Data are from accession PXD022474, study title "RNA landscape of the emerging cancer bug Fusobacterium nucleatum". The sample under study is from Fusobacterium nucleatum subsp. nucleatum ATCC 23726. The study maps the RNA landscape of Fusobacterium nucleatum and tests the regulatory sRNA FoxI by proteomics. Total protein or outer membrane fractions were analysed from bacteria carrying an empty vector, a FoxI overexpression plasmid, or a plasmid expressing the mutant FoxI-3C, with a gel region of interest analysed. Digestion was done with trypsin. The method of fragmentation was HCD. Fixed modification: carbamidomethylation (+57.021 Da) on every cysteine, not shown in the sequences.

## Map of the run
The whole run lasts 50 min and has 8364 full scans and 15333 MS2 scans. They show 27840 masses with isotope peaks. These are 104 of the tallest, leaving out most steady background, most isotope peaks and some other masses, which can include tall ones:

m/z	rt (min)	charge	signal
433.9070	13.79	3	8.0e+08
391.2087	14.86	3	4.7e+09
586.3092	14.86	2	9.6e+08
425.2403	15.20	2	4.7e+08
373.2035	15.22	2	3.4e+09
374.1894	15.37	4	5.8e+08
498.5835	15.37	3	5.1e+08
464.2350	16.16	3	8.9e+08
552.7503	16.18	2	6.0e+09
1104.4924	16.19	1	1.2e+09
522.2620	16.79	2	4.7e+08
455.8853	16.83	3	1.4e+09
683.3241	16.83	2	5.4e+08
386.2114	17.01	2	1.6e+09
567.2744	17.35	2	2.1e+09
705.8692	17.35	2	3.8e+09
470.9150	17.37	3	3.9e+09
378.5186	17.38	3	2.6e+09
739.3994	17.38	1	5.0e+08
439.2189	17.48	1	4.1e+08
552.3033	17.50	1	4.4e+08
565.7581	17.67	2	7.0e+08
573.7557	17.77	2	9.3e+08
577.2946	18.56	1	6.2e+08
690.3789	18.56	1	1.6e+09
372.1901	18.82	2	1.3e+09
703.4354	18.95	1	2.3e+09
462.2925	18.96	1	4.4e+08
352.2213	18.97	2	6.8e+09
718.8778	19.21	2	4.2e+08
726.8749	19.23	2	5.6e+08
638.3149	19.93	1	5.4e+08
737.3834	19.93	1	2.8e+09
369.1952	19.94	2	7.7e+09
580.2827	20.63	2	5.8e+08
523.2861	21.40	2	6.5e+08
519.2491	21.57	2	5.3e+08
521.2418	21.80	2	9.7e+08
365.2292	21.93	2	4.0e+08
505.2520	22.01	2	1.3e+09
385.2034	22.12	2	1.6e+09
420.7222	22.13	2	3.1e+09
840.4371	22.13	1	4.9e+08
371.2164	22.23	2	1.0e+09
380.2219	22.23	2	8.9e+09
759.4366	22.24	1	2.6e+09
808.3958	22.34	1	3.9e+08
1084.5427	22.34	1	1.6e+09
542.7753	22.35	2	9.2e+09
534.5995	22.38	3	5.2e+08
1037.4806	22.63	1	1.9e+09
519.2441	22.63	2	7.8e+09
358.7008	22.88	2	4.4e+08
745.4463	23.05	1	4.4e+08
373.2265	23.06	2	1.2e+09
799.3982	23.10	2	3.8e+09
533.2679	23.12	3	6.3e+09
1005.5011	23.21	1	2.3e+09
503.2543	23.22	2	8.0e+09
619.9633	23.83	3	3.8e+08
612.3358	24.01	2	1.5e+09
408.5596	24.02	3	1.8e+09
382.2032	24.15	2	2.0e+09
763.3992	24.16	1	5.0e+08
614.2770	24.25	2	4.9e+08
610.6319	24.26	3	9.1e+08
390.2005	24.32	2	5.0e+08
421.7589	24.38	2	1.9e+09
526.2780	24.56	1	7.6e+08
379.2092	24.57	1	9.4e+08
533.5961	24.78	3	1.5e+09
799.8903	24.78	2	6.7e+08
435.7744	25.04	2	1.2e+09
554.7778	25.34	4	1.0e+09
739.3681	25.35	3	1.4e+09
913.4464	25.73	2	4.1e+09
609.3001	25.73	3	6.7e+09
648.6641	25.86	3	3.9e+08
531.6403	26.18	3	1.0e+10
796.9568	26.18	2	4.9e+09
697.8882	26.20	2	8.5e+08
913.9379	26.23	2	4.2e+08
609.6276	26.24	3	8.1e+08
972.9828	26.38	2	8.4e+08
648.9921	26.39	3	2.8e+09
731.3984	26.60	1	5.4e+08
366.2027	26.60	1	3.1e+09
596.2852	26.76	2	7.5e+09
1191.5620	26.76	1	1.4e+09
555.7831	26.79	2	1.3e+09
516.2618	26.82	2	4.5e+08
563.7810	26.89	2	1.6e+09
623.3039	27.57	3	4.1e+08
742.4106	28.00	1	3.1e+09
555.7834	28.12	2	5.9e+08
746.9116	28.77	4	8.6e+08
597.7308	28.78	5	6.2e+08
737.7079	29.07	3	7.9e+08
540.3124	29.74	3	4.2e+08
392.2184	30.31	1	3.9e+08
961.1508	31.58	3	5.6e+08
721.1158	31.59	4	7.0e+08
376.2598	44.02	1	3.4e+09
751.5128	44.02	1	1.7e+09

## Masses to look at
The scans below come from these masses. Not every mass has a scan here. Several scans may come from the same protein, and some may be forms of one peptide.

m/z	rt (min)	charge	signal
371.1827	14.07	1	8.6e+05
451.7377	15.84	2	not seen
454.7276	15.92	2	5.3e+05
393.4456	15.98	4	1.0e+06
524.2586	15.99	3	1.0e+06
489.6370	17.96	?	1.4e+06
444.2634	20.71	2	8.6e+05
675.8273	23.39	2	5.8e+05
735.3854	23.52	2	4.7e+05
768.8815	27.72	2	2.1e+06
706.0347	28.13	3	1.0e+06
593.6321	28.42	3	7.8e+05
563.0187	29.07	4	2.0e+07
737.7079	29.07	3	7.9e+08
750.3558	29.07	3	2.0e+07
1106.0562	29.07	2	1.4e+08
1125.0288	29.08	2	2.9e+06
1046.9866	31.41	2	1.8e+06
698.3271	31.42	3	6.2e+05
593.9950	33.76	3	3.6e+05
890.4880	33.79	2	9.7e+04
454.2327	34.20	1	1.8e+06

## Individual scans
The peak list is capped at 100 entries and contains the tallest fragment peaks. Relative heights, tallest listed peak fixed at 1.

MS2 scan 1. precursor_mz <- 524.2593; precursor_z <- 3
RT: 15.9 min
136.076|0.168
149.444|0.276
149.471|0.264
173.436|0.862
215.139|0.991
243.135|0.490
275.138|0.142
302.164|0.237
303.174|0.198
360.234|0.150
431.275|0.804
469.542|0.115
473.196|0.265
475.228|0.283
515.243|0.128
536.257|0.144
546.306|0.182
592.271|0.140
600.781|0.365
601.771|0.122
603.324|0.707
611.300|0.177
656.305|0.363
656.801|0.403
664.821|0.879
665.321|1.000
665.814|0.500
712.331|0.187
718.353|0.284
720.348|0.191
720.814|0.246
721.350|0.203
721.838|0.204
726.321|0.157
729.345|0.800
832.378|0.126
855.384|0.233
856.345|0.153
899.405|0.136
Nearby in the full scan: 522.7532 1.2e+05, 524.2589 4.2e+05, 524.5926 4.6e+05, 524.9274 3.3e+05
Marked peaks: [(726.321, "y6"), (600.781, "y10^2"), (664.821, "y11^2"), (721.350, "y12^2"), (243.135, "b2"), (603.324, "b5"), (302.164, "b5^2"), (275.138, "y5-17^2"), (592.271, "y10-17^2"), (656.305, "y11-17^2"), (215.139, "a2"), (136.076, "imm(Y)"), (656.801, "y11-17^2 13C"), (665.321, "y11^2 13C")]
Peptide call: EIKMTEICAYANK
ID confidence: very likely, 85%
Alternatives: anything else, long shot, 15%

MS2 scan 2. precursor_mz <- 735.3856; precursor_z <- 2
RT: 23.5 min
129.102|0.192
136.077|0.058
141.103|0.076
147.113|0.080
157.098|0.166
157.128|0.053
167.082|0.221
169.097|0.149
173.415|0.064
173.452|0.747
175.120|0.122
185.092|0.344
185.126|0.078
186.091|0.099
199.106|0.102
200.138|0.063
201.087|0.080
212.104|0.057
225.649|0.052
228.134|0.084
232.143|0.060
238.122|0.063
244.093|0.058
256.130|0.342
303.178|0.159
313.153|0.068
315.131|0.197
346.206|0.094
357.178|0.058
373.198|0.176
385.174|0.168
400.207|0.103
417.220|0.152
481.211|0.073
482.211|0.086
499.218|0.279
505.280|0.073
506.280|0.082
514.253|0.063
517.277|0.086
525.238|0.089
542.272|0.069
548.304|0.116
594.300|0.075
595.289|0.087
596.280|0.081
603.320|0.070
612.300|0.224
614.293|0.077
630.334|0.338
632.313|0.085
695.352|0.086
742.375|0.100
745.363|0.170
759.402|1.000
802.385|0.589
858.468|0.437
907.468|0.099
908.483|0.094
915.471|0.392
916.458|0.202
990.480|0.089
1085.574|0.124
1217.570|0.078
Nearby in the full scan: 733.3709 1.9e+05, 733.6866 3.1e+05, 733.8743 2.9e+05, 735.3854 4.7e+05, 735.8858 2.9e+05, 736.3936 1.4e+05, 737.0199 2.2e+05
Marked peaks: [(147.113, "y1"), (346.206, "y4"), (548.304, "y6"), (759.402, "y8"), (858.468, "y9"), (185.092, "b2"), (256.130, "b3"), (385.174, "b4"), (499.218, "b5"), (612.300, "b6"), (129.102, "y1-18"), (200.138, "y2-18"), (742.375, "y8-17"), (167.082, "b2-18"), (238.122, "b3-18"), (481.211, "b5-18"), (157.098, "a2"), (228.134, "a3"), (357.178, "a4"), (313.153, "int(PNT)"), (315.131, "int(AEN)")]
Peptide call: (+42.01)-AAAENIVPNTTGAAK
ID confidence: very likely, 85%
Alternatives: anything else, long shot, 15%

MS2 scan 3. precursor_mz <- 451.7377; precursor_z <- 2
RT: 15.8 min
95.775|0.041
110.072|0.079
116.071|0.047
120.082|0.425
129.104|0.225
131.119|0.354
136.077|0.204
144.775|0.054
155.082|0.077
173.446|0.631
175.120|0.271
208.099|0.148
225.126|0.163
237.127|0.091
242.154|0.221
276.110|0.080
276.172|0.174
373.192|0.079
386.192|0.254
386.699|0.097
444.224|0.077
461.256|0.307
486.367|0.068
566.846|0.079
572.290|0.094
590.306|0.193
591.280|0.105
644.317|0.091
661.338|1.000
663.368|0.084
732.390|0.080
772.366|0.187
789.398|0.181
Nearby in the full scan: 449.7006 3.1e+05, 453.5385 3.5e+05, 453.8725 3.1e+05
Marked peaks: [(175.120, "y1"), (276.172, "y2"), (461.256, "y4"), (590.306, "y5"), (661.338, "y6"), (789.398, "y7"), (242.154, "b2"), (373.192, "y3-17"), (444.224, "y4-17"), (572.290, "y5-18"), (644.317, "y6-17"), (772.366, "y7-17"), (386.192, "y7-18^2"), (225.126, "b2-17")]
Peptide call: LQAEANTR
ID confidence: near certain, 99%

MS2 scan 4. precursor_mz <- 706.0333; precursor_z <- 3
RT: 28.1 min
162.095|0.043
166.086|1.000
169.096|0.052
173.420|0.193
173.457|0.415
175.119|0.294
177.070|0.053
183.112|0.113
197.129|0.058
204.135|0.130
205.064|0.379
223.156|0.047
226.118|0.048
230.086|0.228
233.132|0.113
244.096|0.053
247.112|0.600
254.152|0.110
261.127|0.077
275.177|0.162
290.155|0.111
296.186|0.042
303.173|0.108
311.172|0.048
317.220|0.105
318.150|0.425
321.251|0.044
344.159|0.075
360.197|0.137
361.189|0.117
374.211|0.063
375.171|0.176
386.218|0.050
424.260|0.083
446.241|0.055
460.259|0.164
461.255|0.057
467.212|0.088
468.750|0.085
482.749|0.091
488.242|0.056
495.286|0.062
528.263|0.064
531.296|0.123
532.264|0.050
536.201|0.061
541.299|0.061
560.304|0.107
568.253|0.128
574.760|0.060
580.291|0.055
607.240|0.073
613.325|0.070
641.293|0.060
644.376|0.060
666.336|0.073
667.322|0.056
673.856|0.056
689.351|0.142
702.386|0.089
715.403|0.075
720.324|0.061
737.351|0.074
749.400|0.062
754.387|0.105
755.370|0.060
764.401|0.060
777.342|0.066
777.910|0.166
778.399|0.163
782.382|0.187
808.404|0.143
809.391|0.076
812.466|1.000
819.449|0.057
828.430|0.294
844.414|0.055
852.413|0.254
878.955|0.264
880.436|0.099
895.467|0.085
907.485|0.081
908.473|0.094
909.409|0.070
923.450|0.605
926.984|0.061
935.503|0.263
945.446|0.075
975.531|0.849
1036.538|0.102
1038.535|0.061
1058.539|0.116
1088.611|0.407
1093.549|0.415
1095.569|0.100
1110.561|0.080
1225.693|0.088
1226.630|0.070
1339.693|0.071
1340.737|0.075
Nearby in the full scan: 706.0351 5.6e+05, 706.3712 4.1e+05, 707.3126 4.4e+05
Marked peaks: [(175.119, "y1"), (361.189, "y3"), (460.259, "y4"), (531.296, "y5"), (644.376, "y6"), (715.403, "y7"), (812.466, "y8"), (975.531, "y9"), (1088.611, "y10"), (1225.693, "y11"), (1339.693, "y13"), (749.400, "y15^2"), (777.910, "y16^2"), (828.430, "y17^2"), (878.955, "y18^2"), (935.503, "y19^2"), (247.112, "b2"), (360.197, "b3"), (344.159, "y3-17"), (926.984, "y19-17^2"), (183.112, "b2-64"), (374.211, "int(IYP)")]
Peptide call: VM(+15.99)LTTGGTGGHIYPALAVADR
ID confidence: near certain, 99%

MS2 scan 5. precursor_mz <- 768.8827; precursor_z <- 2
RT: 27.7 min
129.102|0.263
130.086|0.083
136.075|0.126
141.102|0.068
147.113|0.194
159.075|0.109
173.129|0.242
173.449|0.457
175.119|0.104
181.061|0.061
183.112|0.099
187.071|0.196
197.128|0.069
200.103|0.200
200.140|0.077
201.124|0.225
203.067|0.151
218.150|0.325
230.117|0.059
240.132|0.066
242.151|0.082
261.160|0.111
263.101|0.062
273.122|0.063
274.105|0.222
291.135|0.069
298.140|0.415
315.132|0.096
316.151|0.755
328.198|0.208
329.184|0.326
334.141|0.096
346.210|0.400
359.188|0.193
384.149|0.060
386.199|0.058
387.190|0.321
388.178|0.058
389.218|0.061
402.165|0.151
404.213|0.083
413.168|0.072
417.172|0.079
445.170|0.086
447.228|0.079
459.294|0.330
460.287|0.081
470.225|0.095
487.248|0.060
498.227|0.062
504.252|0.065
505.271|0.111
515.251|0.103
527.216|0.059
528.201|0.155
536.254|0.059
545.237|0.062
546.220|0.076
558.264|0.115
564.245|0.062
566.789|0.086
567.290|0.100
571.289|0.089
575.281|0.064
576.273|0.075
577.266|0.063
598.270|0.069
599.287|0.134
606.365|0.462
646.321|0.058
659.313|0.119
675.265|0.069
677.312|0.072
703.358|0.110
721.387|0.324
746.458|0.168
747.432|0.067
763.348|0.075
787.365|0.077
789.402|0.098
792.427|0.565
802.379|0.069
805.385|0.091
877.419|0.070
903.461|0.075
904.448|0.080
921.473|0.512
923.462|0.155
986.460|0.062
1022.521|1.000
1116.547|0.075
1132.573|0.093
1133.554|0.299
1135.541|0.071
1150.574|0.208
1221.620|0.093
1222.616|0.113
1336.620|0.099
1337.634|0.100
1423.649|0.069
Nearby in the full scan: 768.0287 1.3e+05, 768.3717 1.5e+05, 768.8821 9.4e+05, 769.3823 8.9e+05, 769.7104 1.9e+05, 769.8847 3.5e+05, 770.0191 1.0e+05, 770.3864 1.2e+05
Marked peaks: [(147.113, "y1"), (218.150, "y2"), (346.210, "y3"), (459.294, "y4"), (606.365, "y5"), (721.387, "y6"), (792.427, "y7"), (921.473, "y8"), (1022.521, "y9"), (1150.574, "y10"), (1221.620, "y11"), (1336.620, "y12"), (1423.649, "y13"), (201.124, "b2"), (316.151, "b3"), (387.190, "b4"), (515.251, "b5"), (129.102, "y1-18"), (130.086, "y1-17"), (200.140, "y2-18"), (328.198, "y3-18"), (329.184, "y3-17"), (903.461, "y8-18"), (904.448, "y8-17"), (1132.573, "y10-18"), (1133.554, "y10-17"), (566.789, "y10-18^2"), (183.112, "b2-18"), (298.140, "b3-18"), (498.227, "b5-17"), (173.129, "a2"), (159.075, "int(DA-28)"), (187.071, "int(DA)"), (200.103, "int(AQ)"), (203.067, "int(SD)"), (230.117, "int(QT)"), (242.151, "int(LQ)"), (261.160, "int(FL)"), (274.105, "int(SDA)"), (315.132, "int(DAQ)"), (334.141, "int(ADF)"), (389.218, "int(FLQ)"), (402.165, "int(SDAQ)"), (447.228, "int(ADFL)"), (567.290, "y10-18^2 13C"), (1222.616, "y11 13C"), (1337.634, "y12 13C")]
Peptide call: LSDAQTEADFLQAK
ID confidence: near certain, 99%

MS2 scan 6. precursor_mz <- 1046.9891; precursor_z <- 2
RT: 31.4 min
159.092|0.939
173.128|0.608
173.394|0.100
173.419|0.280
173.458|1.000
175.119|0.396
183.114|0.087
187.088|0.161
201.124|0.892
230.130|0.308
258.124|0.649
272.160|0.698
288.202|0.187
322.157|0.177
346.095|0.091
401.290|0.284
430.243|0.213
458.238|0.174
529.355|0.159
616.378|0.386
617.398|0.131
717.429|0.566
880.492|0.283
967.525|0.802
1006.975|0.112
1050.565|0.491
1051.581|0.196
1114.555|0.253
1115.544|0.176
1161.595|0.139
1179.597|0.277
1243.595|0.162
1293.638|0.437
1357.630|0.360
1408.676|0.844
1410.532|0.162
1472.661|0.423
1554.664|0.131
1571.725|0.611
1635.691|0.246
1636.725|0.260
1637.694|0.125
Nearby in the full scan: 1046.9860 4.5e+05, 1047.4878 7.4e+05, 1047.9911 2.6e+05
Marked peaks: [(175.119, "y1"), (288.202, "y2"), (401.290, "y3"), (529.355, "y4"), (616.378, "y5"), (717.429, "y6"), (880.492, "y7"), (967.525, "y8"), (1114.555, "y9"), (1243.595, "y10"), (1357.630, "y11"), (1472.661, "y12"), (201.124, "b2"), (272.160, "b3"), (458.238, "b4"), (1179.597, "y10-64"), (1293.638, "y11-64"), (1408.676, "y12-64"), (1571.725, "y13-64"), (183.114, "b2-18"), (173.128, "a2"), (430.243, "a4"), (230.130, "int(AW-28)"), (258.124, "int(AW)"), (159.092, "imm(W)")]
Peptide call: TVAWYDNEM(+15.99)SYTSQLIR
ID confidence: near certain, 99%

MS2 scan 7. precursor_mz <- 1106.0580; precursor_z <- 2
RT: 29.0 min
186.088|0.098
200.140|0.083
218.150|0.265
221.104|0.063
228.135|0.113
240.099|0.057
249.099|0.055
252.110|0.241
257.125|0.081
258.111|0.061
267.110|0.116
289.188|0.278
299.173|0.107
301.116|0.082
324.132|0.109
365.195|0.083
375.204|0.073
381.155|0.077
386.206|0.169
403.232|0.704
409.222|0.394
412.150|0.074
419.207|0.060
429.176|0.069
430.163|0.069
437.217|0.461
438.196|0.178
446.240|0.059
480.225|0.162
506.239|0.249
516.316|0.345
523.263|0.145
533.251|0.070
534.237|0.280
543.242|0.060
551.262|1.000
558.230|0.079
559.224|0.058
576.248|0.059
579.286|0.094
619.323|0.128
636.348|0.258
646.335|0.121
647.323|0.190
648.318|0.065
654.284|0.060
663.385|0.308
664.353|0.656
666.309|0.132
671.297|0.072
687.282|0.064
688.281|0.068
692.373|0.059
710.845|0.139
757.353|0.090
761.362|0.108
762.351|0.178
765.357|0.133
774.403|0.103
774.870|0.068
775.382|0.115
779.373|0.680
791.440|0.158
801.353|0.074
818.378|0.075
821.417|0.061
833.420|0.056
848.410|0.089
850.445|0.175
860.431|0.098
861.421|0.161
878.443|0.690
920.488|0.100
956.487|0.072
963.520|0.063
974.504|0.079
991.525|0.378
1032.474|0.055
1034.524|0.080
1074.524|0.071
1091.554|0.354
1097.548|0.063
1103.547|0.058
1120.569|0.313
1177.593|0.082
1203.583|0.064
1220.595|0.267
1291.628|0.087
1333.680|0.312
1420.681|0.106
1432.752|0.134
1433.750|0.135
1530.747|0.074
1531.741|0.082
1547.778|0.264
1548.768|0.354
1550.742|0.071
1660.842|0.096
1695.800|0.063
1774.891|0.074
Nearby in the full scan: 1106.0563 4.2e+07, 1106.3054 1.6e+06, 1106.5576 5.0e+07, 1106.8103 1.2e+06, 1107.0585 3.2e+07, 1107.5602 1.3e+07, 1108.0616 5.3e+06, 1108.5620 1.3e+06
Marked peaks: [(218.150, "y2"), (289.188, "y3"), (403.232, "y4"), (516.316, "y5"), (663.385, "y6"), (791.440, "y7"), (920.488, "y8"), (1034.524, "y9"), (1091.554, "y10"), (1220.595, "y11"), (1333.680, "y12"), (1432.752, "y13"), (1547.778, "y14"), (1774.891, "y16"), (956.487, "y17^2"), (437.217, "b4"), (551.262, "b5"), (664.353, "b6"), (779.373, "b7"), (878.443, "b8"), (991.525, "b9"), (1120.569, "b10"), (1177.593, "b11"), (1291.628, "b12"), (1420.681, "b13"), (710.845, "b13^2"), (774.870, "b14^2"), (1695.800, "b15"), (848.410, "b15^2"), (200.140, "y2-18"), (386.206, "y4-17"), (1074.524, "y10-17"), (1203.583, "y11-17"), (419.207, "b4-18"), (533.251, "b5-18"), (534.237, "b5-17"), (646.335, "b6-18"), (647.323, "b6-17"), (761.362, "b7-18"), (762.351, "b7-17"), (860.431, "b8-18"), (861.421, "b8-17"), (974.504, "b9-17"), (1103.547, "b10-17"), (409.222, "a4"), (523.263, "a5"), (636.348, "a6"), (850.445, "a8"), (1097.548, "parent-17^2"), (186.088, "int(NA)"), (228.135, "int(NI)"), (240.099, "int(EQ-18)"), (249.099, "int(EH-18)"), (252.110, "int(HN)"), (257.125, "int(NAA)"), (258.111, "int(EQ)"), (267.110, "int(EH)"), (299.173, "int(INA)"), (301.116, "int(EGN)"), (324.132, "int(GEH)"), (365.195, "int(HNI)"), (375.204, "int(FIN)"), (381.155, "int(EHN)"), (429.176, "int(GNEQ)"), (446.240, "int(FINA)"), (480.225, "int(HNID)"), (1433.750, "y13 13C")]
Peptide call: LGEHNIDVLEGNEQFINAAK
ID confidence: near certain, 99%

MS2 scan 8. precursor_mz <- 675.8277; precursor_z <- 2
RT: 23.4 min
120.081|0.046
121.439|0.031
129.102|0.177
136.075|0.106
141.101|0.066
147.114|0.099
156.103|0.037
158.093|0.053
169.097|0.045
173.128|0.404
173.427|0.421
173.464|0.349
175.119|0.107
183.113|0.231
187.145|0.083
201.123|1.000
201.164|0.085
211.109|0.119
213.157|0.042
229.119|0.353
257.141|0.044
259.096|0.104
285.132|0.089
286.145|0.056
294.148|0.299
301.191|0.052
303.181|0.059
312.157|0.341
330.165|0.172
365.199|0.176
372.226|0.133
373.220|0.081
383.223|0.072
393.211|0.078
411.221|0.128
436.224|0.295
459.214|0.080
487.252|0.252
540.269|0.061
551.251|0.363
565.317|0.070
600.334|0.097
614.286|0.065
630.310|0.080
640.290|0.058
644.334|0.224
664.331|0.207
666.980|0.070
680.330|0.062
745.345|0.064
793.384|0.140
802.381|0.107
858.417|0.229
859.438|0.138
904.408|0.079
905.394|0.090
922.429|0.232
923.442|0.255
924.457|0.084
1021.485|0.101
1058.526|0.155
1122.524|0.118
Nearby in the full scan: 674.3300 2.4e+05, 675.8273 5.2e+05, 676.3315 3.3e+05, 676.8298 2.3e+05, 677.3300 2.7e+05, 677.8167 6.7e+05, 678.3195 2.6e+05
Marked peaks: [(147.114, "y1"), (294.148, "y2"), (436.224, "y4"), (551.251, "y5"), (664.331, "y6"), (793.384, "y7"), (922.429, "y8"), (1021.485, "y9"), (1122.524, "y10"), (229.119, "b2"), (330.165, "b3"), (129.102, "y1-18"), (372.226, "y4-64"), (487.252, "y5-64"), (600.334, "y6-64"), (858.417, "y8-64"), (904.408, "y8-18"), (905.394, "y8-17"), (211.109, "b2-18"), (312.157, "b3-18"), (411.221, "b4-18"), (540.269, "b5-18"), (201.123, "a2")]
Peptide call: EVTVEEIN(+0.98)AAM(+15.99)K
ID confidence: near certain, 99%

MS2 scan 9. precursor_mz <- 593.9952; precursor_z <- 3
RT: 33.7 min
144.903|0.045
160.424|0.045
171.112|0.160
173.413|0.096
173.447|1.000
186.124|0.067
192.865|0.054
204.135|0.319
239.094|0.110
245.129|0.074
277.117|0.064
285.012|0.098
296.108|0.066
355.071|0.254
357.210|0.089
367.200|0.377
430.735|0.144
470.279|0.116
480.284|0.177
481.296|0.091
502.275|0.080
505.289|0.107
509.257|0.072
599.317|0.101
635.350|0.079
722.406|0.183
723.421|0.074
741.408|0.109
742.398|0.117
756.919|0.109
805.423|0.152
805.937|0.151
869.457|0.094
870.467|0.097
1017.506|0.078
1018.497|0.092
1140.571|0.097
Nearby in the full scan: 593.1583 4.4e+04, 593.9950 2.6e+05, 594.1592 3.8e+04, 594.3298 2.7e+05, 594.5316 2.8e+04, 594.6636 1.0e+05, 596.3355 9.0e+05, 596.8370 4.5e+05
Marked peaks: [(204.135, "y2"), (367.200, "y3"), (480.284, "y4"), (722.406, "y6"), (1140.571, "y10"), (756.919, "y13^2"), (805.423, "y14^2"), (171.112, "b2"), (186.124, "y2-18"), (470.279, "int(PPFK)"), (599.317, "int(PPFKE)")]
Peptide call: VAPPFKEAAFEILYGK
ID confidence: very likely, 90%

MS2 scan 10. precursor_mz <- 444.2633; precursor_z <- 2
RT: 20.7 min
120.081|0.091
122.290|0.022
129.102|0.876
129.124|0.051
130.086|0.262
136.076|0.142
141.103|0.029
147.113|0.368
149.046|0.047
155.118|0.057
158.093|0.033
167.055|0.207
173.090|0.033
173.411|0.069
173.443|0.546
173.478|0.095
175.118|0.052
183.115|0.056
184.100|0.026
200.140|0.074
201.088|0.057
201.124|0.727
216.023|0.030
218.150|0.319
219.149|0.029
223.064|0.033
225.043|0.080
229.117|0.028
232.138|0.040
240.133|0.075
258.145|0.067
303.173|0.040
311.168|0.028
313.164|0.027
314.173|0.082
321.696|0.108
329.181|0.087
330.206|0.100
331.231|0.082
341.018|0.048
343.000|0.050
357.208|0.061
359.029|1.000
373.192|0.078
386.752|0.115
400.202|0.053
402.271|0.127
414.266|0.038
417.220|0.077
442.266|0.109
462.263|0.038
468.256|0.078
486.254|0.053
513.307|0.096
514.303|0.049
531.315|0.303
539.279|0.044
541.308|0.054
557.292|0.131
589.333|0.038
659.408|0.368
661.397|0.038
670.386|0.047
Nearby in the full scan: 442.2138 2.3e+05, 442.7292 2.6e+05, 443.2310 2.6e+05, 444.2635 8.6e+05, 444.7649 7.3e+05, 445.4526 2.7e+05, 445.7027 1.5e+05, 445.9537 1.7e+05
Marked peaks: [(147.113, "y1"), (218.150, "y2"), (331.231, "y3"), (402.271, "y4"), (531.315, "y5"), (659.408, "y6"), (330.206, "y6^2"), (386.752, "y7^2"), (229.117, "b2"), (357.208, "b3"), (486.254, "b4"), (557.292, "b5"), (670.386, "b6"), (129.102, "y1-18"), (130.086, "y1-17"), (200.140, "y2-18"), (513.307, "y5-18"), (321.696, "y6-17^2"), (539.279, "b5-18"), (201.124, "a2"), (173.090, "int(EA-28)"), (201.088, "int(EA)"), (240.133, "int(KE-18)"), (258.145, "int(KE)"), (311.168, "int(KEA-18)"), (314.173, "int(EAI)"), (329.181, "int(KEA)"), (442.266, "int(LKEA)")]
Peptide call: DLKEAIAK
ID confidence: near certain, 99%

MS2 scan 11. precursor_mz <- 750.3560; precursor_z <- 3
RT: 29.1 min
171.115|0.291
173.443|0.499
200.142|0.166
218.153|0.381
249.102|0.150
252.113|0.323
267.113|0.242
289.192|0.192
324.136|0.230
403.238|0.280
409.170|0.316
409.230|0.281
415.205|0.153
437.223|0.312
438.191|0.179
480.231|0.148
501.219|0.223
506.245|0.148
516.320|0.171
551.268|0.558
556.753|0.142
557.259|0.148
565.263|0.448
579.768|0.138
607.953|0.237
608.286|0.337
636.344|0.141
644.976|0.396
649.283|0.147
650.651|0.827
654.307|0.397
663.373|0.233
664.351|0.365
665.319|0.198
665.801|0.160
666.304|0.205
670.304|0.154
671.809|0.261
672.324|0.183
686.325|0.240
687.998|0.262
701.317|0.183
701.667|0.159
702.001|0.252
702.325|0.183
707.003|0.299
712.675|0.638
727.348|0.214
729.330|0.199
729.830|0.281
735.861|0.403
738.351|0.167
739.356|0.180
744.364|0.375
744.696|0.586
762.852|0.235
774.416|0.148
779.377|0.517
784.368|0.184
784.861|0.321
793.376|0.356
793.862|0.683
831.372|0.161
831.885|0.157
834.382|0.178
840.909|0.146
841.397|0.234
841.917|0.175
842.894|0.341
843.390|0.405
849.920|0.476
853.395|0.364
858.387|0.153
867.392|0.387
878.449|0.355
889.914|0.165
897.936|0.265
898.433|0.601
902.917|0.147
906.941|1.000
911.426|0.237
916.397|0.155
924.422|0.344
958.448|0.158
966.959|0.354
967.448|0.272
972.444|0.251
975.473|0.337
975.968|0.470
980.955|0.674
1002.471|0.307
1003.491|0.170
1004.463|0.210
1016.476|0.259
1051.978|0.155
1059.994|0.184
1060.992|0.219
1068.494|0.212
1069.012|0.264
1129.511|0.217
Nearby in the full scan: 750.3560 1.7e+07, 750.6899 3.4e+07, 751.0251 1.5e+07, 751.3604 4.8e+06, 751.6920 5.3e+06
Relative to scan 7, the neutral mass is about 37.94 Da heavier. Shared peaks include that scan's b5, b6, b7, b8, y2, y3, y4 and y5. Moved by the same mass, divided by the ion's charge: scan 7's b13^2 to 729.830, b15^2 to 867.392, y8 to 958.448, y10 to 1129.511, y17^2 to 975.473.
Marked peaks: [(218.153, "y2"), (289.192, "y3"), (403.238, "y4"), (516.320, "y5"), (958.448, "y8"), (1129.511, "y10"), (565.263, "y10^2"), (686.325, "y12^2"), (735.861, "y13^2"), (793.376, "y14^2"), (849.920, "y15^2"), (906.941, "y16^2"), (975.473, "y17^2"), (650.651, "y17^3"), (1068.494, "y19^2"), (712.675, "y19^3"), (171.115, "b2"), (437.223, "b4"), (551.268, "b5"), (664.351, "b6"), (779.377, "b7"), (878.449, "b8"), (729.830, "b13^2"), (793.862, "b14^2"), (867.392, "b15^2"), (980.955, "b17^2"), (1016.476, "b18^2"), (200.142, "y2-18"), (774.416, "y7-17"), (556.753, "y10-17^2"), (727.348, "y13-17^2"), (784.368, "y14-18^2"), (784.861, "y14-17^2"), (840.909, "y15-18^2"), (841.397, "y15-17^2"), (897.936, "y16-18^2"), (898.433, "y16-17^2"), (966.959, "y17-17^2"), (1059.994, "y19-17^2"), (858.387, "b15-18^2"), (972.444, "b17-17^2"), (744.364, "parent-18^3"), (744.696, "parent-17^3"), (249.102, "int(EH-18)"), (252.113, "int(HN)"), (267.113, "int(EH)"), (324.136, "int(GEH)"), (557.259, "y10-17^2 13C"), (975.968, "y17^2 13C")]
Peptide call: LGEHNIDVLEGNEQFINAAK and a potassium ion in place of a proton (+37.956 Da), position not fixed by the fragments
ID confidence: very likely, 90%

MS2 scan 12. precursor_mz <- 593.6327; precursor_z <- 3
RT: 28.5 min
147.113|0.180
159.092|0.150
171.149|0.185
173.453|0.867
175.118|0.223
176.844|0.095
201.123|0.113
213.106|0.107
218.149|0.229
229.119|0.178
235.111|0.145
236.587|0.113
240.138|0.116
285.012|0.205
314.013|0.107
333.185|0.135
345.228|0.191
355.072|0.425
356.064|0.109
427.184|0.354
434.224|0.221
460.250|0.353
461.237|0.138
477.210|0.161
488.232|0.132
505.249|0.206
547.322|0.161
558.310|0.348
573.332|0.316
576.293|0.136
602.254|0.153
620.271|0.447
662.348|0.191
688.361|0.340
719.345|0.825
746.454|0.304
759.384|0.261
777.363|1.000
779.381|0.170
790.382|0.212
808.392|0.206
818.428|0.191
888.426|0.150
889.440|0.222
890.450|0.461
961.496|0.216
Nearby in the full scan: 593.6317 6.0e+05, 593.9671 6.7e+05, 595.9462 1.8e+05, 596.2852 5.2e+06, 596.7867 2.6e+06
Marked peaks: [(147.113, "y1"), (218.149, "y2"), (434.224, "y4"), (662.348, "y6"), (777.363, "y7"), (890.450, "y8"), (961.496, "y9"), (505.249, "b4"), (620.271, "b5"), (719.345, "b6"), (889.440, "b8"), (201.123, "y2-17"), (602.254, "b5-18"), (808.392, "b15-17^2")]
Peptide call: NKDFDVVAIN(+0.98)DLTDAK
ID confidence: near certain, 98%

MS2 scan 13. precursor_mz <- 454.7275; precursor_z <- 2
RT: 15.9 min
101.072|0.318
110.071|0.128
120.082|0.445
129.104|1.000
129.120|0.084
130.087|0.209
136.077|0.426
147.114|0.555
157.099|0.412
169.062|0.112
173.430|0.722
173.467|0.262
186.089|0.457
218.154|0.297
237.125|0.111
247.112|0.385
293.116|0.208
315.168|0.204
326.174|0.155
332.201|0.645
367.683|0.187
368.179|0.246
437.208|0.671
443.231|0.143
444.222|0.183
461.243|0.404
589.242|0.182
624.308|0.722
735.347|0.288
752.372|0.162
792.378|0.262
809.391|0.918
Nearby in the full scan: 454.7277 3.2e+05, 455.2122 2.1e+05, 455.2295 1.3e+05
Marked peaks: [(147.114, "y1"), (218.154, "y2"), (332.201, "y3"), (461.243, "y4"), (624.308, "y5"), (752.372, "y6"), (809.391, "y7"), (157.099, "b2"), (130.087, "y1-17"), (315.168, "y3-17"), (443.231, "y4-18"), (444.222, "y4-17"), (735.347, "y6-17"), (367.683, "y6-18^2"), (368.179, "y6-17^2"), (792.378, "y7-17"), (129.104, "a2"), (186.089, "int(GQ)"), (293.116, "int(YE)"), (101.072, "imm(Q)"), (136.077, "imm(Y)")]
Peptide call: VGQYENAK
ID confidence: near certain, 99%

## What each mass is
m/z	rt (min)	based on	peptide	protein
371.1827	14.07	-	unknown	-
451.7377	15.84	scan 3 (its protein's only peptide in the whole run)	LQAEANTR	fadA2 (rests on one peptide)
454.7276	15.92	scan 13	VGQYENAK	murG
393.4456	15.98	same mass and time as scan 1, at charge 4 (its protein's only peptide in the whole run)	EIKMTEICAYANK	Uncharacterized protein (A0A2N6TLL3) (rests on one peptide)
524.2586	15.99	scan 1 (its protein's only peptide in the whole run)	EIKMTEICAYANK	Uncharacterized protein (A0A2N6TLL3) (rests on one peptide)
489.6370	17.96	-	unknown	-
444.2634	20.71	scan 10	DLKEAIAK	recA
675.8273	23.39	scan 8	EVTVEEIN(+0.98)AAM(+15.99)K	gap
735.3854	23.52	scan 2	(+42.01)-AAAENIVPNTTGAAK	gap
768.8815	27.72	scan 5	LSDAQTEADFLQAK	Efflux transporter, RND family, MFP subunit (D5REV8)
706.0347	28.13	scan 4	VM(+15.99)LTTGGTGGHIYPALAVADR	murG
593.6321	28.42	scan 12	NKDFDVVAIN(+0.98)DLTDAK	gap
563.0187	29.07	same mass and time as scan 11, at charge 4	LGEHNIDVLEGNEQFINAAK with a potassium ion in place of a proton (+37.956 Da) (unlocalised)	Trypsin (P00761) of Sus scrofa, a contaminant
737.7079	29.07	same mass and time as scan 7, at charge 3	LGEHNIDVLEGNEQFINAAK	Trypsin (P00761) of Sus scrofa, a contaminant
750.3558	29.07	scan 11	LGEHNIDVLEGNEQFINAAK + a potassium ion in place of a proton (+37.956 Da) (site open)	Trypsin (P00761) of Sus scrofa, a contaminant
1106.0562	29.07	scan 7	LGEHNIDVLEGNEQFINAAK	Trypsin (P00761) of Sus scrofa, a contaminant
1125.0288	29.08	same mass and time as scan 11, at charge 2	LGEHNIDVLEGNEQFINAAK with a potassium ion in place of a proton (+37.956 Da) (unlocalised)	Trypsin (P00761) of Sus scrofa, a contaminant
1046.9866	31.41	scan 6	TVAWYDNEM(+15.99)SYTSQLIR	gap
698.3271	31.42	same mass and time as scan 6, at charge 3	TVAWYDNEM(+15.99)SYTSQLIR	gap
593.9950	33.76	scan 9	VAPPFKEAAFEILYGK	recA
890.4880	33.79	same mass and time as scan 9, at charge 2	VAPPFKEAAFEILYGK	recA
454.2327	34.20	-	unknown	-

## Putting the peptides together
- Scans 2, 6, 8 and 12: 4 peptides of Glyceraldehyde-3-phosphate dehydrogenase (gap, D5RAR0). These scans cover residues 24-39, 201-215, 252-263 and 309-325 of its 335 residues.
- Scans 4 and 13: 2 peptides of UDP-N-acetylglucosamine--N-acetylmuramyl-(pentapeptide) pyrophosphoryl-undecaprenol N-acetylglucosamine transferase (murG, Q8R5N5). These scans cover residues 7-27 and 289-296 of its 357 residues.
- Scans 9 and 10: 2 peptides of Protein RecA (recA, Q8RFY0). These scans cover residues 265-280 and 336-343 of its 378 residues.